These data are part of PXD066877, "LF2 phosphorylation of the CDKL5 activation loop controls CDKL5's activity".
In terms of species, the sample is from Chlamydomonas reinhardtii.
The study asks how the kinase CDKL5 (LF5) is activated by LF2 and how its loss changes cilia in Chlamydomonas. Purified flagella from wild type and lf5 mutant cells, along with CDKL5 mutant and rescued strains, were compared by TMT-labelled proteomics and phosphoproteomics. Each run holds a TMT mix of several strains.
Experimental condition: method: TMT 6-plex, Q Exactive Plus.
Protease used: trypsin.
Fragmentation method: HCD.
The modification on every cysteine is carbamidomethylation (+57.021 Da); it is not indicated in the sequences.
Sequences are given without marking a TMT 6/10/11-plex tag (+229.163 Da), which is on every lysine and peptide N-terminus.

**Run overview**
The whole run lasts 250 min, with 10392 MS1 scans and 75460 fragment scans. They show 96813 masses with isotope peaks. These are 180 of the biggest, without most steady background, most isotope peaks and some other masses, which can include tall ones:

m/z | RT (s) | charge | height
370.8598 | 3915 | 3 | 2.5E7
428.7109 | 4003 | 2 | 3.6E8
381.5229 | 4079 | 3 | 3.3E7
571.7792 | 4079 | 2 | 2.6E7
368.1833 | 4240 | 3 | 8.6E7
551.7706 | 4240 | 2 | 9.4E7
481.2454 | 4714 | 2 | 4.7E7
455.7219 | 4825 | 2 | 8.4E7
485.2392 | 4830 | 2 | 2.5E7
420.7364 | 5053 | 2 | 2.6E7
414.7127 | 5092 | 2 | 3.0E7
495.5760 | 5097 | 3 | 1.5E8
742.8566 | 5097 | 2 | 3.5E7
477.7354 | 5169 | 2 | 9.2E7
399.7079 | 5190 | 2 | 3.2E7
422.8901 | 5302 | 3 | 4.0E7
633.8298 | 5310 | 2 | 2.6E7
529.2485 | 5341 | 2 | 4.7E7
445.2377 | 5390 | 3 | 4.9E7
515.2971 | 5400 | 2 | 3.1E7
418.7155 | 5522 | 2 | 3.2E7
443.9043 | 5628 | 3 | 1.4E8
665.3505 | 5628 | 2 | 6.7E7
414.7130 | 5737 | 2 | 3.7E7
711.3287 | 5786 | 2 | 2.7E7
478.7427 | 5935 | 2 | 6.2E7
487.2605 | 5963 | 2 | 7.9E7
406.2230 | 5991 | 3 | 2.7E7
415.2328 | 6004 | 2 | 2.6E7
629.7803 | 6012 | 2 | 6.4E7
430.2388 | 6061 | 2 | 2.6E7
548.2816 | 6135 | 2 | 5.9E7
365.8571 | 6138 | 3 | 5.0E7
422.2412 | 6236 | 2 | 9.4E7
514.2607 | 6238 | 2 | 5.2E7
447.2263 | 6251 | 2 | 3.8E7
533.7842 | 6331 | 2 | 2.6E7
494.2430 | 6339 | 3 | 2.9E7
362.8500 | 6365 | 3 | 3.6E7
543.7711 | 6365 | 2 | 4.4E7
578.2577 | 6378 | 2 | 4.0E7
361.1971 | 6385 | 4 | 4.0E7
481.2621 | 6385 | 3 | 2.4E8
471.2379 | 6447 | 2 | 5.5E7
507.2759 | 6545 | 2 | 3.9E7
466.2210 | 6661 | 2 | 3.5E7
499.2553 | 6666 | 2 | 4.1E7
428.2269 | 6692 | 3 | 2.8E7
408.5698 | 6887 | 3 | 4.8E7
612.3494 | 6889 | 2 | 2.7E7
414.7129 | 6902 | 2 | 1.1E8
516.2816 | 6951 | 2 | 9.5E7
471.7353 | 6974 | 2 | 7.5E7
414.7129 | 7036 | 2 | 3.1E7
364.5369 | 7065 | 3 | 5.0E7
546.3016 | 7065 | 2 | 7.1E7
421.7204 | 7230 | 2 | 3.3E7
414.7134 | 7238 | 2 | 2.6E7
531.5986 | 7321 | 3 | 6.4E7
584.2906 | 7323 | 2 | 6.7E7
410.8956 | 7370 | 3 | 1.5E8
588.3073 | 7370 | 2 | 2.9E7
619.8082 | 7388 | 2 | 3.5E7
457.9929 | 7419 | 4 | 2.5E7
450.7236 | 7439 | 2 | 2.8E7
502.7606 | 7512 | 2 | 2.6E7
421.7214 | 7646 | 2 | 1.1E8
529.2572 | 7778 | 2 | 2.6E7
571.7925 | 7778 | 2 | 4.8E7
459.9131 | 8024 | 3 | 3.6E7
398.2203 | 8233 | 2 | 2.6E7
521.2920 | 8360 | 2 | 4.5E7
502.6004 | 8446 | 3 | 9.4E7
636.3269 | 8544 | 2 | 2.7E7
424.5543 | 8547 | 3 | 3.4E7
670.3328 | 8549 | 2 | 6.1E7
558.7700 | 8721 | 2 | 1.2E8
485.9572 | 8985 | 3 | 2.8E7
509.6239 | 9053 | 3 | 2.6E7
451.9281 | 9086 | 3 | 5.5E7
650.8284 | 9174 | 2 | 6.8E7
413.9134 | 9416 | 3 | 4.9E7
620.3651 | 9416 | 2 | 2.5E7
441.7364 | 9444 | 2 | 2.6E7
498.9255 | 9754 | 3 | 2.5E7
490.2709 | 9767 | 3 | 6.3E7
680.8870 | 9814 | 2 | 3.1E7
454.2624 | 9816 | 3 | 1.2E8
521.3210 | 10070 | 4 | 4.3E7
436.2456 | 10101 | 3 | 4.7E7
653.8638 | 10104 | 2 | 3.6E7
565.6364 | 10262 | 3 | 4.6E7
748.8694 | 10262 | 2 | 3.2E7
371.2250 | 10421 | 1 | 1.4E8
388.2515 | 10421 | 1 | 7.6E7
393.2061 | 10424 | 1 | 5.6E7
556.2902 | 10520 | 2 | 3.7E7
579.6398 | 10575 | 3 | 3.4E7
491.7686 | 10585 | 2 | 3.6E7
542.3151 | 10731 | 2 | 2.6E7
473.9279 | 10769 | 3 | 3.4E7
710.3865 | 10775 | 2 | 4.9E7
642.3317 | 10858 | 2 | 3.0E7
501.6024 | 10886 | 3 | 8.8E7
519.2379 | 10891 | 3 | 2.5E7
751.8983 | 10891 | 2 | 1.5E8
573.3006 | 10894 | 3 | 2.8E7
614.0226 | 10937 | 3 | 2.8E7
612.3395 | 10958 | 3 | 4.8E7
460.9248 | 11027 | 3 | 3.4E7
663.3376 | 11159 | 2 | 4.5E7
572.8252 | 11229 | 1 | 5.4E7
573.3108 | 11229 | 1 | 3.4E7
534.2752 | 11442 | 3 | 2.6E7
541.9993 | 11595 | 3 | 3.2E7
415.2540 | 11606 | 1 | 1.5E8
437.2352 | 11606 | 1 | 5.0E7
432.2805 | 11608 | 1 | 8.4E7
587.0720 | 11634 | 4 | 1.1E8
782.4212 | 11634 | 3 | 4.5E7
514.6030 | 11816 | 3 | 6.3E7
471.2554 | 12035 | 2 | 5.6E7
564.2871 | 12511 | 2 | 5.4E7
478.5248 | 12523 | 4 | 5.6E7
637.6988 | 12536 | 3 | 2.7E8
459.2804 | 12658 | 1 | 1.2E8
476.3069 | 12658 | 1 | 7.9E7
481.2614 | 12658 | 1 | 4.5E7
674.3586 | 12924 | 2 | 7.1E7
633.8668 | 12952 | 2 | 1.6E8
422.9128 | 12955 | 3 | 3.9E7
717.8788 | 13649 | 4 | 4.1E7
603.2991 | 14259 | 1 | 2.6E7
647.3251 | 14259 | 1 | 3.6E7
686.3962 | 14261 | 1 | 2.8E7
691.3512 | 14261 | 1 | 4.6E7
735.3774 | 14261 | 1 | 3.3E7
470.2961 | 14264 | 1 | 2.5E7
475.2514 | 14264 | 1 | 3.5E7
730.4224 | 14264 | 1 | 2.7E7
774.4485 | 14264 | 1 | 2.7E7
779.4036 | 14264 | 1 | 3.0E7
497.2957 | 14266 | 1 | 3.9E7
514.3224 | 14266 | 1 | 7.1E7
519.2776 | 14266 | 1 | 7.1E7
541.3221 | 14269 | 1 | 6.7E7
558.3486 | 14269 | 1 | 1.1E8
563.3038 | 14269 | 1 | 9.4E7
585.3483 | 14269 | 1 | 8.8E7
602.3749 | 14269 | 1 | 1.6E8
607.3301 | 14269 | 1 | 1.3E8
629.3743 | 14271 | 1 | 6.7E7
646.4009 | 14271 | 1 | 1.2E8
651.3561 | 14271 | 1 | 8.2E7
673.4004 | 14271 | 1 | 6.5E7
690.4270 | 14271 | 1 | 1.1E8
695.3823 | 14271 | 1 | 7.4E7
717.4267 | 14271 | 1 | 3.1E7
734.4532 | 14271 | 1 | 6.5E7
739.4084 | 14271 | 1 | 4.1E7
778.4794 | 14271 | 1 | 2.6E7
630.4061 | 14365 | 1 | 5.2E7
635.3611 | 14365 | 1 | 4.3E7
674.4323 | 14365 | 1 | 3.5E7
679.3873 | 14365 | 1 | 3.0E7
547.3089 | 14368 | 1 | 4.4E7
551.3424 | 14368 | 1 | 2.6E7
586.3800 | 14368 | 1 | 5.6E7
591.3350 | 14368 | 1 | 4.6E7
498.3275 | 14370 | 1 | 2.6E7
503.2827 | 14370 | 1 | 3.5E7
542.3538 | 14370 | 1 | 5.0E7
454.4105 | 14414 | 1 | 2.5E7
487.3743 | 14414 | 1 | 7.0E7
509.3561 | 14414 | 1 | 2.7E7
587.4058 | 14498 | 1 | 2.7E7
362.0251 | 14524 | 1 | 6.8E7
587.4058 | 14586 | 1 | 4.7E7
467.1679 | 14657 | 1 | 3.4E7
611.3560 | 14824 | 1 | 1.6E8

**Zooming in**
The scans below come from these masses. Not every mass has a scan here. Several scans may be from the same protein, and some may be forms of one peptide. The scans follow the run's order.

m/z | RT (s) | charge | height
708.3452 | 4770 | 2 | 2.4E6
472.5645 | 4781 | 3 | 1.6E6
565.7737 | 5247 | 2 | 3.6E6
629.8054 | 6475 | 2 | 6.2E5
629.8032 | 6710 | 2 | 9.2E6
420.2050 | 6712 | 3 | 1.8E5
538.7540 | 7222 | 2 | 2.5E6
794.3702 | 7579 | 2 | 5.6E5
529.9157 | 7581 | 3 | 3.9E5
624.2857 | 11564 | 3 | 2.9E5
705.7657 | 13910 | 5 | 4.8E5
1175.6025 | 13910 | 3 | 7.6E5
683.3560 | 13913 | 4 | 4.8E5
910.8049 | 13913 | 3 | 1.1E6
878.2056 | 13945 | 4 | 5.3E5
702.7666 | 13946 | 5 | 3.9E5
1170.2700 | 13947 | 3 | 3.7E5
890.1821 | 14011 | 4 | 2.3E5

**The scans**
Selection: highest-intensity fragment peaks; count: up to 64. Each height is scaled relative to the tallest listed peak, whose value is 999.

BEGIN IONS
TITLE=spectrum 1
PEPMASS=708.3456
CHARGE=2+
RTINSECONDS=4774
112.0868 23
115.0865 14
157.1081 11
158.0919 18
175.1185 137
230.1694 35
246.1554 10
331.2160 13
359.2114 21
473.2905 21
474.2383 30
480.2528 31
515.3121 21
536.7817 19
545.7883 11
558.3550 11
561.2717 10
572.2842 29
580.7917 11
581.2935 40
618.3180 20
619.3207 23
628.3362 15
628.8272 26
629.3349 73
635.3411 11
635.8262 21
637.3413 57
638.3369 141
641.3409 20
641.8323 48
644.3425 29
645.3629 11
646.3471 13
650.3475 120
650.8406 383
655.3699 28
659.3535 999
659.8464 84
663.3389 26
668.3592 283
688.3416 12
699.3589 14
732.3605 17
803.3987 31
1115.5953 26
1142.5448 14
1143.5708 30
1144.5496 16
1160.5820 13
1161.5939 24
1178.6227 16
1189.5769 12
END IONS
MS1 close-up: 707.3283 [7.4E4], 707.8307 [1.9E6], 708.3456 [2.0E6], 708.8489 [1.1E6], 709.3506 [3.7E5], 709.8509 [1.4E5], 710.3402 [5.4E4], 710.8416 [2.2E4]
Labelled peaks: {"175.1185": "y1", "246.1554": "y2", "663.3389": "y7", "359.2114": "b1", "515.3121": "b2", "157.1081": "y1-H2O", "158.0919": "y1-NH3", "732.3605": "y8-H3PO4", "803.3987": "y9-H3PO4", "480.2528": "y10-H3PO4++", "655.3699": "b4-H3PO4", "536.7817": "b9-H3PO4++", "331.2160": "a1", "558.3550": "a3", "659.3535": "precursor-H3PO4++", "112.0868": "imm R-NH3", "230.1694": "whole tag"}
Best hit: ERAS[+79.9663]STGATAR (0.95)
Source protein: Uncharacterized protein (CHLRE_01g025600v5, A0A2K3E6D0)

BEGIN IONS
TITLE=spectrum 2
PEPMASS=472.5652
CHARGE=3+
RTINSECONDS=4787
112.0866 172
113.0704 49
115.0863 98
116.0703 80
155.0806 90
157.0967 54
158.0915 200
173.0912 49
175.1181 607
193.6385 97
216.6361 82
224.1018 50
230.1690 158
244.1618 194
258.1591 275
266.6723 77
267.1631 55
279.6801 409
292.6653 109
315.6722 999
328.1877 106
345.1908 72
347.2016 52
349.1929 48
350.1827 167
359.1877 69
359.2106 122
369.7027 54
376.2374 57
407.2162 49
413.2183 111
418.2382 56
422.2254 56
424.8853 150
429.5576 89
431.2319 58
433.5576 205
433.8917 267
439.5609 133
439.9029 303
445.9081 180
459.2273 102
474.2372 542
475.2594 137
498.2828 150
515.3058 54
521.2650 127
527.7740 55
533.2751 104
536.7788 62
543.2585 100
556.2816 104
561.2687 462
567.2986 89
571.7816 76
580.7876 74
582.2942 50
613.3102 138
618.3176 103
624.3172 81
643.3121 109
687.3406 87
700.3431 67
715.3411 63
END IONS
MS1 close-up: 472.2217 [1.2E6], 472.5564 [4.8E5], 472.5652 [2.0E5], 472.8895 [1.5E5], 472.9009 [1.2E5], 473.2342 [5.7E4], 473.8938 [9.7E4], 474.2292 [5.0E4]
Same neutral mass as scan 1, in a different charge state and at about the same time. Shared peaks include scan 1's b1, b2 and y1.
Labelled peaks: {"175.1181": "y1", "347.2016": "y3", "418.2382": "y4", "475.2594": "y5", "359.2106": "b1", "515.3058": "b2", "258.1591": "b2++", "158.0915": "y1-NH3", "498.2828": "b2-NH3", "328.1877": "b4-H3PO4++", "422.2254": "b6-H3PO4++", "536.7788": "b9-H3PO4++", "439.9029": "precursor-H3PO4+++", "112.0866": "imm R-NH3", "230.1690": "whole tag"}
Best hit: ERAS[+79.9663]STGATAR (0.80); alternatively ERASST[+79.9663]GATAR (0.10); alternatively ERASS[+79.9663]TGATAR (0.10)
The peaks do not settle the modification site.
Source protein: Uncharacterized protein (CHLRE_01g025600v5, A0A2K3E6D0)

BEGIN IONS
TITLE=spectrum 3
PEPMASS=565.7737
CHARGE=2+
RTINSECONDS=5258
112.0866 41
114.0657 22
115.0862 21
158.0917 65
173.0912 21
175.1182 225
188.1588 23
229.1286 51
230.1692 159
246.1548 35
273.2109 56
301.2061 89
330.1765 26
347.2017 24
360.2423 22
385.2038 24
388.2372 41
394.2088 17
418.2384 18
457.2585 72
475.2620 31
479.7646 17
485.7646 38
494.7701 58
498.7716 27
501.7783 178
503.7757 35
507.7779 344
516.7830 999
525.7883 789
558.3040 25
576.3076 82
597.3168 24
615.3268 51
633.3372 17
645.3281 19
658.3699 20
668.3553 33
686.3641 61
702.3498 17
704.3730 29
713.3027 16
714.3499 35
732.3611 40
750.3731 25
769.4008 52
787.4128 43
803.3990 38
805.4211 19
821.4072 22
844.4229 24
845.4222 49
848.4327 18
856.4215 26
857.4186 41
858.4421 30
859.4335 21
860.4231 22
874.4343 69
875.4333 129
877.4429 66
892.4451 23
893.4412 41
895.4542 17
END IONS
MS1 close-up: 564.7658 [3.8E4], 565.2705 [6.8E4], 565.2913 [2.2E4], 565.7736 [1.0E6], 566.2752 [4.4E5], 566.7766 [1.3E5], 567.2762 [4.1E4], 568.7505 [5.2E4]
Labelled peaks: {"175.1182": "y1", "246.1548": "y2", "347.2017": "y3", "418.2384": "y4", "475.2620": "y5", "576.3076": "y6", "301.2061": "b1", "388.2372": "b2", "713.3027": "b5", "158.0917": "y1-NH3", "229.1286": "y2-NH3", "330.1765": "y3-NH3", "645.3281": "y7-H3PO4", "732.3611": "y8-H3PO4", "457.2585": "b3-H3PO4", "558.3040": "b4-H3PO4", "615.3268": "b5-H3PO4", "686.3641": "b6-H3PO4", "787.4128": "b7-H3PO4", "858.4421": "b8-H3PO4", "273.2109": "a1", "360.2423": "a2", "516.7830": "precursor-H3PO4++", "173.0912": "int(AT)", "112.0866": "imm R-NH3", "230.1692": "whole tag"}
Best hit: ASS[+79.9663]TGATAR (0.98)
Source protein: Uncharacterized protein (CHLRE_01g025600v5, A0A2K3E6D0)

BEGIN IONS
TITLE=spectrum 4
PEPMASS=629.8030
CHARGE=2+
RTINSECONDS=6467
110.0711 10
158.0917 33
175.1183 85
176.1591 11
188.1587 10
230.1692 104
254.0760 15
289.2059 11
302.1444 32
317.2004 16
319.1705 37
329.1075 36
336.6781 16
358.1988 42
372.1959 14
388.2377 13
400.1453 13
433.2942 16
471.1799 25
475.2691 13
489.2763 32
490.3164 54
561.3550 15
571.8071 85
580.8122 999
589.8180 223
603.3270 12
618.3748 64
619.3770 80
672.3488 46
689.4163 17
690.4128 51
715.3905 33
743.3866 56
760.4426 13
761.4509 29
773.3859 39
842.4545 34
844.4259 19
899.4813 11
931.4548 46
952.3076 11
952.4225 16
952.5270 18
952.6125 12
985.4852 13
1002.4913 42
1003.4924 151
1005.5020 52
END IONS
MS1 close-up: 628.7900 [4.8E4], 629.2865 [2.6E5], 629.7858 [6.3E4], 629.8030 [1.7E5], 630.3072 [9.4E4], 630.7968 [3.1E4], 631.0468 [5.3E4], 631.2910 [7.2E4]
Labelled peaks: {"175.1183": "y1", "319.1705": "y3", "489.2763": "y5", "317.2004": "b1", "388.2377": "b2", "475.2691": "b3", "603.3270": "b4", "158.0917": "y1-NH3", "302.1444": "y3-NH3", "773.3859": "y8-H3PO4", "844.4259": "y9-H3PO4", "672.3488": "b5-H3PO4", "743.3866": "b6-H3PO4", "842.4545": "b7-H3PO4", "899.4813": "b8-H3PO4", "289.2059": "a1", "580.8122": "precursor-H3PO4++", "230.1692": "whole tag"}
Best hit: SASQS[+79.9663]AVGSR (0.99)
Source protein: PF6 protein (CHLRE_10g434400v5, Q9ATK5)

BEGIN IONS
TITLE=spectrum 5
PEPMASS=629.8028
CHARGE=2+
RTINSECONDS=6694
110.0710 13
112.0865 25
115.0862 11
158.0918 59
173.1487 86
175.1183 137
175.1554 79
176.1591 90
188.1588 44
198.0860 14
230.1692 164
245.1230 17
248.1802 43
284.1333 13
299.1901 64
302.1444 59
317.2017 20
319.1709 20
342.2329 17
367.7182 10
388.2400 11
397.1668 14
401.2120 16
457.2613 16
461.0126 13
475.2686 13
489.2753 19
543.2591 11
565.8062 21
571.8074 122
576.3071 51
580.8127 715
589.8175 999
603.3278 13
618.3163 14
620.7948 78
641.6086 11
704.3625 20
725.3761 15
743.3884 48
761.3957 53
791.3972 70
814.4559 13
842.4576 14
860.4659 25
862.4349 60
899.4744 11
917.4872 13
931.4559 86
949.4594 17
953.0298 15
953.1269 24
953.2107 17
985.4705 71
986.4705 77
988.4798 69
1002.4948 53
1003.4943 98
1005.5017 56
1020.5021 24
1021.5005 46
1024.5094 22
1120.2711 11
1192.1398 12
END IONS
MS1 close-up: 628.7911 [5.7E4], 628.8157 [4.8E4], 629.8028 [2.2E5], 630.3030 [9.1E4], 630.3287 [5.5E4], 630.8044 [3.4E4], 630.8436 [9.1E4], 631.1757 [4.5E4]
The same precursor as scan 4, but 4 min later. A modification may sit on another residue here, which would move the fragments between the two sites. The peaks in common include scan 4's y1, y3 and y5.
Labelled peaks: {"175.1183": "y1", "319.1709": "y3", "489.2753": "y5", "576.3071": "y6", "704.3625": "y7", "791.3972": "y8", "862.4349": "y9", "397.1668": "b1", "158.0918": "y1-NH3", "245.1230": "y2-NH3", "302.1444": "y3-NH3", "401.2120": "y4-NH3", "457.2613": "b3-H3PO4", "743.3884": "b6-H3PO4", "842.4576": "b7-H3PO4", "899.4744": "b8-H3PO4", "580.8127": "precursor-H3PO4++", "620.7948": "precursor-H2O++", "112.0865": "imm R-NH3", "230.1692": "whole tag"}
Best hit: S[+79.9663]ASQSAVGSR (0.95)
Source protein: PF6 protein (CHLRE_10g434400v5, Q9ATK5)

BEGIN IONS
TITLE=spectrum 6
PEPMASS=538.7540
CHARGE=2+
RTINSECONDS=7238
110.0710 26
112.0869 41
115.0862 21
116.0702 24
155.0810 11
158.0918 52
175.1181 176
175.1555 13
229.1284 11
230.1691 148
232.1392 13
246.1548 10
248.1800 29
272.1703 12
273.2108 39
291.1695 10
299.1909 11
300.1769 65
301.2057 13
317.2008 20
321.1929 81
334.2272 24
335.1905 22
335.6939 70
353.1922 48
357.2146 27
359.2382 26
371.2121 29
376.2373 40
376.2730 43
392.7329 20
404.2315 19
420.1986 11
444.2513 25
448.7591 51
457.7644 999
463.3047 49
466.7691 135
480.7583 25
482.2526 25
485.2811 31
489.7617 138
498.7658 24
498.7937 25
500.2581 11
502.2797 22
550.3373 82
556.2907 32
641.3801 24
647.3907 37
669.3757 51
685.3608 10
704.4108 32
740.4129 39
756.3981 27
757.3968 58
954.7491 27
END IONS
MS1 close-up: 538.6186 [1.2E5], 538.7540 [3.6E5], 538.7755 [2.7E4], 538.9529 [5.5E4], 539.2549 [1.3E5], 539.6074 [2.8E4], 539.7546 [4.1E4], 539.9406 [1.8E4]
Labelled peaks: {"175.1181": "y1", "246.1548": "y2", "359.2382": "y3", "317.2008": "b1", "404.2315": "b2", "158.0918": "y1-NH3", "229.1284": "y2-NH3", "376.2373": "a2", "489.7617": "precursor-H3PO4++", "112.0869": "imm R-NH3", "230.1691": "whole tag"}
Best hit: SSM[+15.9949]S[+79.9663]LAR (0.85); alternatively SS[+79.9663]M[+15.9949]SLAR (0.10)
The peaks do not settle the modification site.
Source protein: Uncharacterized protein (CHLRE_14g618300v5, A0A2K3CXT5)

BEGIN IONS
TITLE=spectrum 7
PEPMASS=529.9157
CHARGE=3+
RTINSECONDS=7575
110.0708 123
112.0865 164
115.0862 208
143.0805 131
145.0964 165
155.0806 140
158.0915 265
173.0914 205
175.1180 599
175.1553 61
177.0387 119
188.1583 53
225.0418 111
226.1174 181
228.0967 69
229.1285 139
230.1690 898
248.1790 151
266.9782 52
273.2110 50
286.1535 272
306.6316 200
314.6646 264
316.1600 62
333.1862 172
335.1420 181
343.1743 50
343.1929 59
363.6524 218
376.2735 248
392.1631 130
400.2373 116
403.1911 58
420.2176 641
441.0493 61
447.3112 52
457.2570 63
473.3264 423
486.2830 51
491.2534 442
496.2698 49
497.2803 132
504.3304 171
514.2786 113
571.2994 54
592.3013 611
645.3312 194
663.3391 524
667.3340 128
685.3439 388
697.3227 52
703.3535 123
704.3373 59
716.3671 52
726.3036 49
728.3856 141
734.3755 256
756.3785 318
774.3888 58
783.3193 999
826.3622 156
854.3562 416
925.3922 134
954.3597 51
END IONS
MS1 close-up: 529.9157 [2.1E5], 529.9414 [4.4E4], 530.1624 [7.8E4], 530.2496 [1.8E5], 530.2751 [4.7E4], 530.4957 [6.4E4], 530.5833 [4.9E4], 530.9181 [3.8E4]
Labelled peaks: {"175.1180": "y1", "333.1862": "y3", "420.2176": "y4", "491.2534": "y5", "592.3013": "y6", "663.3391": "y7", "734.3755": "y8", "726.3036": "b6", "783.3193": "b7", "854.3562": "b8", "925.3922": "b9", "158.0915": "y1-NH3", "229.1285": "y2-NH3", "316.1600": "y3-NH3", "403.1911": "y4-NH3", "645.3312": "y7-H2O", "716.3671": "y8-H2O", "400.2373": "b2-H3PO4", "457.2570": "b3-H3PO4", "514.2786": "b4-H3PO4", "571.2994": "b5-H3PO4", "685.3439": "b7-H3PO4", "756.3785": "b8-H3PO4", "826.3622": "a8", "115.0862": "int(AA-CO)", "143.0805": "int(AA)", "145.0964": "int(AT-CO)", "155.0806": "int(AT-H2O)", "173.0914": "int(AT)", "112.0865": "imm R-NH3", "230.1690": "whole tag"}
Best hit: T[+79.9663]SGGGGGAAATASSAR (0.90)

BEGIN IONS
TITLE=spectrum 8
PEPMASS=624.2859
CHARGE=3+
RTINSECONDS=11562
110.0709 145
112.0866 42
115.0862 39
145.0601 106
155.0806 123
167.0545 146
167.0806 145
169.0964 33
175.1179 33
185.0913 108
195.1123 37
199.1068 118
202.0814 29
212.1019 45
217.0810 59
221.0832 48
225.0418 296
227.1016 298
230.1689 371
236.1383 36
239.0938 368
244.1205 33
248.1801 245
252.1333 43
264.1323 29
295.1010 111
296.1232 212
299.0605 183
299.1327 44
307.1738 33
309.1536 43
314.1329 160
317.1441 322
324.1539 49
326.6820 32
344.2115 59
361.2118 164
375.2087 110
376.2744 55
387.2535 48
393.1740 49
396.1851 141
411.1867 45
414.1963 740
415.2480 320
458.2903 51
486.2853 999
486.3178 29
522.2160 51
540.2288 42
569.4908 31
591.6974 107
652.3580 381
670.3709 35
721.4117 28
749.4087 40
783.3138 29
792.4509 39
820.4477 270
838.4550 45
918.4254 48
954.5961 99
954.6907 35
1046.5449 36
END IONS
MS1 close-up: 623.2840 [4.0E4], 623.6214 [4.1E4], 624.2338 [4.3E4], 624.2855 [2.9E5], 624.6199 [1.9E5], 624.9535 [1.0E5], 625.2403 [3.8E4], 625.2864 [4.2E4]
Labelled peaks: {"317.1441": "y4", "414.1963": "y5", "344.2115": "b1", "415.2480": "b2", "486.2853": "b3", "918.4254": "b7", "145.0601": "y2-H2O", "202.0814": "y3-H2O", "299.1327": "y4-H2O", "396.1851": "y5-H2O", "652.3580": "b5-H3PO4", "749.4087": "b6-H3PO4", "820.4477": "b7-H3PO4", "1046.5449": "b9-H3PO4", "387.2535": "a2", "458.2903": "a3", "155.0806": "int(PG)", "167.0806": "int(PS-H2O)", "169.0964": "int(AP)", "185.0913": "int(PS)", "195.1123": "int(PP)", "199.1068": "int(PE-CO)", "212.1019": "int(PGG)", "217.0810": "int(SE)", "227.1016": "int(PE)", "252.1333": "int(PPG)", "296.1232": "int(EPS-H2O)", "309.1536": "int(PPGG)", "314.1329": "int(EPS)", "324.1539": "int(PEP)", "411.1867": "int(PEPS)", "540.2288": "int(PEPSE)", "230.1689": "whole tag"}
Best hit: NAAPS[+79.9663]PAPEPSEPPGGS (0.95)
Source protein: Uncharacterized protein (CHLRE_14g618300v5, A0A2K3CXT5)

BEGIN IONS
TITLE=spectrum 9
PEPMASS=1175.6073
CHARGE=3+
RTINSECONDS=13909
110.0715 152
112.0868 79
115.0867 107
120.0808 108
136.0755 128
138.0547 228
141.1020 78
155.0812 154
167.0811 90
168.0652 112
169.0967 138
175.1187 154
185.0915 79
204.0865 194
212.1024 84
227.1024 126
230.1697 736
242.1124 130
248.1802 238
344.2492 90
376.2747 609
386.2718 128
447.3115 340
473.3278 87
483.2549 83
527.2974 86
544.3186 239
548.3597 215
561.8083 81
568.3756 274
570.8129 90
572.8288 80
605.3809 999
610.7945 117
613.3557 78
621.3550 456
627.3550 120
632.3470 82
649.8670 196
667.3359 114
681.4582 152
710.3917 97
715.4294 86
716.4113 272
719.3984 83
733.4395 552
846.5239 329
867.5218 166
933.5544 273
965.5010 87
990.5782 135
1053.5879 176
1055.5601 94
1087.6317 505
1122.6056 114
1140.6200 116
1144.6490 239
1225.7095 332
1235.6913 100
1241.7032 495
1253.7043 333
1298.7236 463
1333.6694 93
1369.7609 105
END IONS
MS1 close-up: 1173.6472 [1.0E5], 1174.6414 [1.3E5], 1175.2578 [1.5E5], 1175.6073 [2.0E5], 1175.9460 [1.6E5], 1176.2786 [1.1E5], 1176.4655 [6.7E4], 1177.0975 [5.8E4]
Labelled peaks: {"376.2747": "y1", "447.3115": "y2", "548.3597": "y3", "605.3809": "y4", "733.4395": "y5", "846.5239": "y6", "933.5544": "y7", "990.5782": "y8", "1087.6317": "y9", "544.3186": "y9++", "1144.6490": "y10", "572.8288": "y10++", "1241.7032": "y11", "621.3550": "y11++", "1298.7236": "y12", "649.8670": "y12++", "1369.7609": "y13", "386.2718": "b1", "965.5010": "b6", "483.2549": "b6++", "715.4294": "y5-H2O", "716.4113": "y5-NH3", "568.3756": "b3-H3PO4", "681.4582": "b4-H3PO4", "867.5218": "b6-H3PO4", "1053.5879": "b8-H3PO4", "527.2974": "b8-H3PO4++", "1140.6200": "b9-H3PO4", "570.8129": "b9-H3PO4++", "610.7945": "b9-H2O++", "1253.7043": "b10-H3PO4", "1333.6694": "b10-H2O", "627.3550": "b10-H3PO4++", "667.3359": "b10-H2O++", "719.3984": "b12-H3PO4++", "155.0812": "int(GP)", "167.0811": "int(PS-H2O)", "185.0915": "int(PS)", "212.1024": "int(GPG)", "242.1124": "int(PGS)", "112.0868": "imm R-NH3", "230.1697": "whole tag"}
Best hit: RLS[+79.9663]LGEGESLPSLGGTM[+15.9949]GSAGPGPGSLQGTAK with an M+1 precursor (0.99)
Source protein: Uncharacterized protein (CHLRE_01g025600v5, A0A2K3E6D0)

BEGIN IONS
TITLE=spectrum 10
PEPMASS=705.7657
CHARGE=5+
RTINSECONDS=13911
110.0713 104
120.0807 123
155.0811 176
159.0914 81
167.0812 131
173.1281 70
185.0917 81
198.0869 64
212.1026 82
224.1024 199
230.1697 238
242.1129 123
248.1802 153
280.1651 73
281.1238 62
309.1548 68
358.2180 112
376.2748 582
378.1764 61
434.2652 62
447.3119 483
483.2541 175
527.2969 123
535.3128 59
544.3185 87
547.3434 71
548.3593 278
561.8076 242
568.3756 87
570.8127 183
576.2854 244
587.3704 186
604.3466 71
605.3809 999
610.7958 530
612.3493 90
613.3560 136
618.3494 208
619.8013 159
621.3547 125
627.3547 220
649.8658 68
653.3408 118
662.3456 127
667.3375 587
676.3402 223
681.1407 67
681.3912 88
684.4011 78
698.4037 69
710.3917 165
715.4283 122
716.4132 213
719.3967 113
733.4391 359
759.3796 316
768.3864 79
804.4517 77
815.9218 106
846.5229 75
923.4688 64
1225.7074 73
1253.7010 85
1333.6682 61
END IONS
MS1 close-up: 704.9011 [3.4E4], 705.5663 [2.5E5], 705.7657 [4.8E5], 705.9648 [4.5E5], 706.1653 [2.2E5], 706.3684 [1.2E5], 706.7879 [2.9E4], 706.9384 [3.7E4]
Labelled peaks: {"376.2748": "y1", "447.3119": "y2", "548.3593": "y3", "605.3809": "y4", "733.4391": "y5", "846.5229": "y6", "544.3185": "y9++", "621.3547": "y11++", "649.8658": "y12++", "483.2541": "b6++", "576.2854": "b8++", "619.8013": "b9++", "676.3402": "b10++", "768.3864": "b12++", "587.3704": "y4-H2O", "715.4283": "y5-H2O", "716.4132": "y5-NH3", "358.2180": "y5-H2O++", "535.3128": "y9-H2O++", "612.3493": "y11-H2O++", "568.3756": "b3-H3PO4", "434.2652": "b6-H3PO4++", "527.2969": "b8-H3PO4++", "570.8127": "b9-H3PO4++", "610.7958": "b9-H2O++", "1253.7010": "b10-H3PO4", "1333.6682": "b10-H2O", "627.3547": "b10-H3PO4++", "667.3375": "b10-H2O++", "719.3967": "b12-H3PO4++", "759.3796": "b12-H2O++", "815.9218": "b13-H2O++", "804.4517": "b14-H3PO4++", "923.4688": "b16-H2O++", "155.0811": "int(GP)", "167.0812": "int(PS-H2O)", "185.0917": "int(PS)", "212.1026": "int(GPG)", "224.1024": "int(PGS-H2O)", "242.1129": "int(PGS)", "309.1548": "int(GPGP)", "230.1697": "whole tag"}
Best hit: RLS[+79.9663]LGEGESLPSLGGTM[+15.9949]GSAGPGPGSLQGTAK with an M+1 precursor (0.98)
Source protein: Uncharacterized protein (CHLRE_01g025600v5, A0A2K3E6D0)

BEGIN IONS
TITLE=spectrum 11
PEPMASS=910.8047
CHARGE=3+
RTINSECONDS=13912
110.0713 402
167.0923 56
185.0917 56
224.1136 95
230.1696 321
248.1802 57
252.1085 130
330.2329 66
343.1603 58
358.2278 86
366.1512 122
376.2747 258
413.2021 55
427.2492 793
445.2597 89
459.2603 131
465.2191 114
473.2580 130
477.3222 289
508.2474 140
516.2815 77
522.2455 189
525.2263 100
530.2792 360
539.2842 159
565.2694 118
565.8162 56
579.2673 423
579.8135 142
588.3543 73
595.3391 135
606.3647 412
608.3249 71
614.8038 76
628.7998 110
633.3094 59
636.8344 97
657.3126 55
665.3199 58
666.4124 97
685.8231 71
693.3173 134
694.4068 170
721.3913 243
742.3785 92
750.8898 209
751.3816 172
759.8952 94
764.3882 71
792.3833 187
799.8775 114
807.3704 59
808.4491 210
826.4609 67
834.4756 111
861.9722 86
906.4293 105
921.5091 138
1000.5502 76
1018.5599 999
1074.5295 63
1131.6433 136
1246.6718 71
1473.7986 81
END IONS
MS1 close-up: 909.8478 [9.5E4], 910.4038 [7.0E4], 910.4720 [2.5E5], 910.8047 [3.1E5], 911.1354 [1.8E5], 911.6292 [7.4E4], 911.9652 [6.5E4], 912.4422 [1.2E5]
Labelled peaks: {"376.2747": "y1", "477.3222": "y2", "606.3647": "y3", "721.3913": "y4", "834.4756": "y5", "921.5091": "y6", "1018.5599": "y7", "1131.6433": "y8", "1246.6718": "y9", "1473.7986": "y12", "358.2278": "b2", "525.2263": "b3", "693.3173": "b5", "792.3833": "b6", "906.4293": "b8", "522.2455": "b9++", "579.2673": "b10++", "628.7998": "b11++", "657.3126": "b12++", "685.8231": "b13++", "799.8775": "b15++", "588.3543": "y3-H2O", "1000.5502": "y7-H2O", "427.2492": "b3-H3PO4", "595.3391": "b5-H3PO4", "694.4068": "b6-H3PO4", "808.4491": "b8-H3PO4", "473.2580": "b9-H3PO4++", "530.2792": "b10-H3PO4++", "579.8135": "b11-H3PO4++", "608.3249": "b12-H3PO4++", "636.8344": "b13-H3PO4++", "750.8898": "b15-H3PO4++", "330.2329": "a2", "665.3199": "a5", "764.3882": "a6", "185.0917": "int(PS)", "224.1136": "int(HN-CO)", "252.1085": "int(HN)", "343.1603": "int(GGLD)", "366.1512": "int(GGHN)", "413.2021": "int(DIPS)", "110.0713": "imm H", "230.1696": "whole tag"}
Best hit: GAS[+79.9663]PAVGGHNVGGLDIPSLDETK with an M+1 precursor (0.99)
Source protein: PF6 protein (CHLRE_10g434400v5, Q9ATK5)

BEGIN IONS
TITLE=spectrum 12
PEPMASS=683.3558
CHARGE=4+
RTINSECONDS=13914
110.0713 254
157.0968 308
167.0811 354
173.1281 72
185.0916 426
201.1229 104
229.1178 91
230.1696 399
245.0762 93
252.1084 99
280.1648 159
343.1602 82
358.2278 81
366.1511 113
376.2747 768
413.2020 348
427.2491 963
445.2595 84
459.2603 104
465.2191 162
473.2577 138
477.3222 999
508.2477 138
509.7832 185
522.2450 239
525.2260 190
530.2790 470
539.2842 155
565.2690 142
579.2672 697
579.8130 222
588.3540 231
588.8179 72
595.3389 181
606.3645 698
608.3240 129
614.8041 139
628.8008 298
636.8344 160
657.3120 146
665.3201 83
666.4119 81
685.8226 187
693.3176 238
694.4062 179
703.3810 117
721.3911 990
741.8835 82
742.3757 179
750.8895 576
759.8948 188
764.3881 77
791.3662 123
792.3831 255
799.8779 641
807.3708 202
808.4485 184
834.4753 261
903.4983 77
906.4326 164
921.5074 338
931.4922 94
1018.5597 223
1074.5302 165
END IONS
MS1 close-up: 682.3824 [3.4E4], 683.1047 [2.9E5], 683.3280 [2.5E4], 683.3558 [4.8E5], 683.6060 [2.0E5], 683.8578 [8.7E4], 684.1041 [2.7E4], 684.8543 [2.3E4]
Labelled peaks: {"376.2747": "y1", "477.3222": "y2", "606.3645": "y3", "721.3911": "y4", "834.4753": "y5", "921.5074": "y6", "1018.5597": "y7", "509.7832": "y7++", "703.3810": "y19+++", "358.2278": "b2", "525.2260": "b3", "693.3176": "b5", "792.3831": "b6", "906.4326": "b8", "522.2450": "b9++", "579.2672": "b10++", "628.8008": "b11++", "657.3120": "b12++", "685.8226": "b13++", "799.8779": "b15++", "588.3540": "y3-H2O", "903.4983": "y6-H2O", "427.2491": "b3-H3PO4", "595.3389": "b5-H3PO4", "694.4062": "b6-H3PO4", "808.4485": "b8-H3PO4", "473.2577": "b9-H3PO4++", "530.2790": "b10-H3PO4++", "579.8130": "b11-H3PO4++", "608.3240": "b12-H3PO4++", "636.8344": "b13-H3PO4++", "750.8895": "b15-H3PO4++", "791.3662": "b15-NH3++", "665.3201": "a5", "764.3881": "a6", "157.0968": "int(VG)", "167.0811": "int(PS-H2O)", "173.1281": "int(SL-CO)", "185.0916": "int(PS)", "201.1229": "int(SL)", "229.1178": "int(LD)", "245.0762": "int(DE)", "252.1084": "int(HN)", "343.1602": "int(GGLD)", "366.1511": "int(GGHN)", "413.2020": "int(DIPS)", "110.0713": "imm H", "230.1696": "whole tag"}
Best hit: GAS[+79.9663]PAVGGHNVGGLDIPSLDETK with an M+1 precursor (0.99)
Source protein: PF6 protein (CHLRE_10g434400v5, Q9ATK5)

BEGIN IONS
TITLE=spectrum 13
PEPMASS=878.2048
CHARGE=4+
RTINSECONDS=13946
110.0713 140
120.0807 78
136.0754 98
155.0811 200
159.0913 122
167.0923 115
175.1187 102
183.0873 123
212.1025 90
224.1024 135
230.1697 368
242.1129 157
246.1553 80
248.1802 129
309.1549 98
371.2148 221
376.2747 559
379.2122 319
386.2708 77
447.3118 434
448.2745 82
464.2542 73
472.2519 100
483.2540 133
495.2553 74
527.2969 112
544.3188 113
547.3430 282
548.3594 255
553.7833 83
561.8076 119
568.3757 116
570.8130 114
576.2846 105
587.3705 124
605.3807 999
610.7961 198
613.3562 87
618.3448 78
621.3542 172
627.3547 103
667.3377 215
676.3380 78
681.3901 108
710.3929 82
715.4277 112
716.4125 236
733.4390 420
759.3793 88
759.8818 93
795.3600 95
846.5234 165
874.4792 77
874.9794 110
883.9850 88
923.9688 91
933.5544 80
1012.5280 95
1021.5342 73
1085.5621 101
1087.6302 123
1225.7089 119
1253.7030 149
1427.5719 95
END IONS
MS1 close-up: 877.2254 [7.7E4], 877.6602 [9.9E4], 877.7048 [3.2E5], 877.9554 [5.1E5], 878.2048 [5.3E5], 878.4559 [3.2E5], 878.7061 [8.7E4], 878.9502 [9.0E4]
Labelled peaks: {"376.2747": "y1", "447.3118": "y2", "548.3594": "y3", "605.3807": "y4", "733.4390": "y5", "846.5234": "y6", "933.5544": "y7", "1087.6302": "y9", "544.3188": "y9++", "621.3542": "y11++", "386.2708": "b1", "483.2540": "b6++", "576.2846": "b8++", "676.3380": "b10++", "587.3705": "y4-H2O", "715.4277": "y5-H2O", "716.4125": "y5-NH3", "1021.5342": "y21-H2O++", "568.3757": "b3-H3PO4", "527.2969": "b8-H3PO4++", "570.8130": "b9-H3PO4++", "610.7961": "b9-H2O++", "1253.7030": "b10-H3PO4", "627.3547": "b10-H3PO4++", "667.3377": "b10-H2O++", "759.3793": "b12-H2O++", "155.0811": "int(GP)", "212.1025": "int(GPG)", "224.1024": "int(PGS-H2O)", "242.1129": "int(PGS)", "309.1549": "int(GPGP)", "230.1697": "whole tag", "759.8818": "b12-H2O++ isotope"}
Best hit: RLS[+79.9663]LGEGESLPSLGGTMGSAGPGPGSLQGTAK with an M+2 precursor (0.90)
Source protein: Uncharacterized protein (CHLRE_01g025600v5, A0A2K3E6D0)

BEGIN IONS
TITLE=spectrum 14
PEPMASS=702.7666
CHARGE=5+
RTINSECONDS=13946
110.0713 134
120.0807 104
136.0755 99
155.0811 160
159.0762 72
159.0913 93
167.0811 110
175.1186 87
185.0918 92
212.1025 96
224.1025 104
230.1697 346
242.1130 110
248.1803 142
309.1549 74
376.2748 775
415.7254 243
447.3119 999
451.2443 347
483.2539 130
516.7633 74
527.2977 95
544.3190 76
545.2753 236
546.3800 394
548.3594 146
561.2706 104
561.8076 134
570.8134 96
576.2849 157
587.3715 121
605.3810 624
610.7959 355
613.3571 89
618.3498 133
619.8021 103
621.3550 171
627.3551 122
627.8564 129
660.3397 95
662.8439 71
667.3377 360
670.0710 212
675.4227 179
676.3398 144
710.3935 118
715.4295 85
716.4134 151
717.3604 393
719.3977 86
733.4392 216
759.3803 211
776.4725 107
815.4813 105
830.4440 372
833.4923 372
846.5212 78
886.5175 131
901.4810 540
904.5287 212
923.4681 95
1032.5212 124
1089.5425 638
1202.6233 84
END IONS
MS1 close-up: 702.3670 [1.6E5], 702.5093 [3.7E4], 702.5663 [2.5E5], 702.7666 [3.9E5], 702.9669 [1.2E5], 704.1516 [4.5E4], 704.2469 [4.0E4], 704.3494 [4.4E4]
Labelled peaks: {"376.2748": "y1", "447.3119": "y2", "548.3594": "y3", "605.3810": "y4", "733.4392": "y5", "846.5212": "y6", "544.3190": "y9++", "621.3550": "y11++", "483.2539": "b6++", "576.2849": "b8++", "619.8021": "b9++", "676.3398": "b10++", "587.3715": "y4-H2O", "715.4295": "y5-H2O", "716.4134": "y5-NH3", "527.2977": "b8-H3PO4++", "570.8134": "b9-H3PO4++", "610.7959": "b9-H2O++", "627.3551": "b10-H3PO4++", "667.3377": "b10-H2O++", "719.3977": "b12-H3PO4++", "759.3803": "b12-H2O++", "923.4681": "b16-H2O++", "155.0811": "int(GP)", "159.0762": "int(GT)", "167.0811": "int(PS-H2O)", "185.0918": "int(PS)", "212.1025": "int(GPG)", "224.1025": "int(PGS-H2O)", "242.1130": "int(PGS)", "309.1549": "int(GPGP)", "230.1697": "whole tag", "627.8564": "b10-H3PO4++ isotope"}
Best hit: RLS[+79.9663]LGEGESLPSLGGTMGSAGPGPGSLQGTAK with an M+2 precursor (0.90)
Source protein: Uncharacterized protein (CHLRE_01g025600v5, A0A2K3E6D0)

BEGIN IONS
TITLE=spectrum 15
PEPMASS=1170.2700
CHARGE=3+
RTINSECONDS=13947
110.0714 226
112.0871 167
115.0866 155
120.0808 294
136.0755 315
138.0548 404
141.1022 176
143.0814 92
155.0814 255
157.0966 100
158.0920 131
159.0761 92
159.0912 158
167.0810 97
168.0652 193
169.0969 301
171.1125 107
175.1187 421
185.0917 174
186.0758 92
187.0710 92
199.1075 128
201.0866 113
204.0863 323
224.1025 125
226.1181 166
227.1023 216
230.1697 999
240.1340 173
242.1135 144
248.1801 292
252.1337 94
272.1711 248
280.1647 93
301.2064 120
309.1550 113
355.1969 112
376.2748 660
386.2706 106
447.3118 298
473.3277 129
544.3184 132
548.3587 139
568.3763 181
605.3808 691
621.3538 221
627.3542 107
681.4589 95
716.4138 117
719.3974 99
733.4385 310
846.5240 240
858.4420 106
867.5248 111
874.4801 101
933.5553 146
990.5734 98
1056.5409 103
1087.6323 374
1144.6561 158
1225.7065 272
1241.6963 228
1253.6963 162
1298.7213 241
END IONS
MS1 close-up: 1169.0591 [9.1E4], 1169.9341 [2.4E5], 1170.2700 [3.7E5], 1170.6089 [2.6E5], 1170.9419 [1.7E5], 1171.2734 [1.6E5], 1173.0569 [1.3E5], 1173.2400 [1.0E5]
Labelled peaks: {"376.2748": "y1", "447.3118": "y2", "548.3587": "y3", "605.3808": "y4", "733.4385": "y5", "846.5240": "y6", "933.5553": "y7", "990.5734": "y8", "1087.6323": "y9", "544.3184": "y9++", "1144.6561": "y10", "1241.6963": "y11", "621.3538": "y11++", "1298.7213": "y12", "386.2706": "b1", "716.4138": "y5-NH3", "568.3763": "b3-H3PO4", "681.4589": "b4-H3PO4", "867.5248": "b6-H3PO4", "1253.6963": "b10-H3PO4", "627.3542": "b10-H3PO4++", "719.3974": "b12-H3PO4++", "1056.5409": "b20-H3PO4++", "224.1025": "int(PGS-H2O)", "226.1181": "int(AGP)", "242.1135": "int(PGS)", "252.1337": "int(PGP)", "309.1550": "int(GPGP)", "355.1969": "int(PSLG)", "112.0871": "imm R-NH3", "230.1697": "whole tag"}
Best hit: RLS[+79.9663]LGEGESLPSLGGTMGSAGPGPGSLQGTAK with an M+1 precursor (0.60); alternatively RLSLGEGES[+79.9663]LPSLGGTMGSAGPGPGSLQGTAK with an M+1 precursor (0.40)
The peaks do not settle the modification site.
Source protein: Uncharacterized protein (CHLRE_01g025600v5, A0A2K3E6D0)

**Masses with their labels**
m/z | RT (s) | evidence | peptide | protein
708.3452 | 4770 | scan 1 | ERAS[+79.9663]STGATAR | Uncharacterized protein (A0A2K3E6D0)
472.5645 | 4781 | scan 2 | ERAS[+79.9663]STGATAR (site uncertain) | Uncharacterized protein (A0A2K3E6D0)
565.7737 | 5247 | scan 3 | ASS[+79.9663]TGATAR | Uncharacterized protein (A0A2K3E6D0)
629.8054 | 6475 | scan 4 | SASQS[+79.9663]AVGSR | PF6 protein (Q9ATK5)
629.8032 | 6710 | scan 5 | S[+79.9663]ASQSAVGSR | PF6 protein (Q9ATK5)
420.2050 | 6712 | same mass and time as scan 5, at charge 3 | S[+79.9663]ASQSAVGSR | PF6 protein (Q9ATK5)
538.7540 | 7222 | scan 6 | SSM[+15.9949]S[+79.9663]LAR (site uncertain) | Uncharacterized protein (A0A2K3CXT5)
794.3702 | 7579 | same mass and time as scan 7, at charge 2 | T[+79.9663]SGGGGGAAATASSAR | -
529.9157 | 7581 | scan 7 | T[+79.9663]SGGGGGAAATASSAR | -
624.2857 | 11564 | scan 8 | NAAPS[+79.9663]PAPEPSEPPGGS | Uncharacterized protein (A0A2K3CXT5)
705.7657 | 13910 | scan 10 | RLS[+79.9663]LGEGESLPSLGGTM[+15.9949]GSAGPGPGSLQGTAK with an M+1 precursor | Uncharacterized protein (A0A2K3E6D0)
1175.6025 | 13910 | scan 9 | RLS[+79.9663]LGEGESLPSLGGTM[+15.9949]GSAGPGPGSLQGTAK with an M+1 precursor | Uncharacterized protein (A0A2K3E6D0)
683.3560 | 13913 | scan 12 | GAS[+79.9663]PAVGGHNVGGLDIPSLDETK with an M+1 precursor | PF6 protein (Q9ATK5)
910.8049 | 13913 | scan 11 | GAS[+79.9663]PAVGGHNVGGLDIPSLDETK with an M+1 precursor | PF6 protein (Q9ATK5)
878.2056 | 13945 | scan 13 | RLS[+79.9663]LGEGESLPSLGGTMGSAGPGPGSLQGTAK with an M+2 precursor | Uncharacterized protein (A0A2K3E6D0)
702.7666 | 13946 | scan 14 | RLS[+79.9663]LGEGESLPSLGGTMGSAGPGPGSLQGTAK with an M+2 precursor | Uncharacterized protein (A0A2K3E6D0)
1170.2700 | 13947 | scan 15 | RLS[+79.9663]LGEGESLPSLGGTMGSAGPGPGSLQGTAK with an M+1 precursor (site uncertain) | Uncharacterized protein (A0A2K3E6D0)
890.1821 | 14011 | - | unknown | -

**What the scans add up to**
- Scans 1, 2, 3, 9, 10, 13, 14 and 15: 3 peptides of Uncharacterized protein (CHLRE_01g025600v5, A0A2K3E6D0). These scans cover residues 28-59 and 72-82 of its 593 residues.
- Scans 4, 5, 11 and 12: 2 peptides of PF6 protein (CHLRE_10g434400v5, Q9ATK5). These scans cover residues 2234-2243 and 2254-2276 of its 2301 residues.
- Scans 6 and 8: 2 peptides of Uncharacterized protein (CHLRE_14g618300v5, A0A2K3CXT5). These scans cover residues 322-328 and 438-454 of its 454 residues.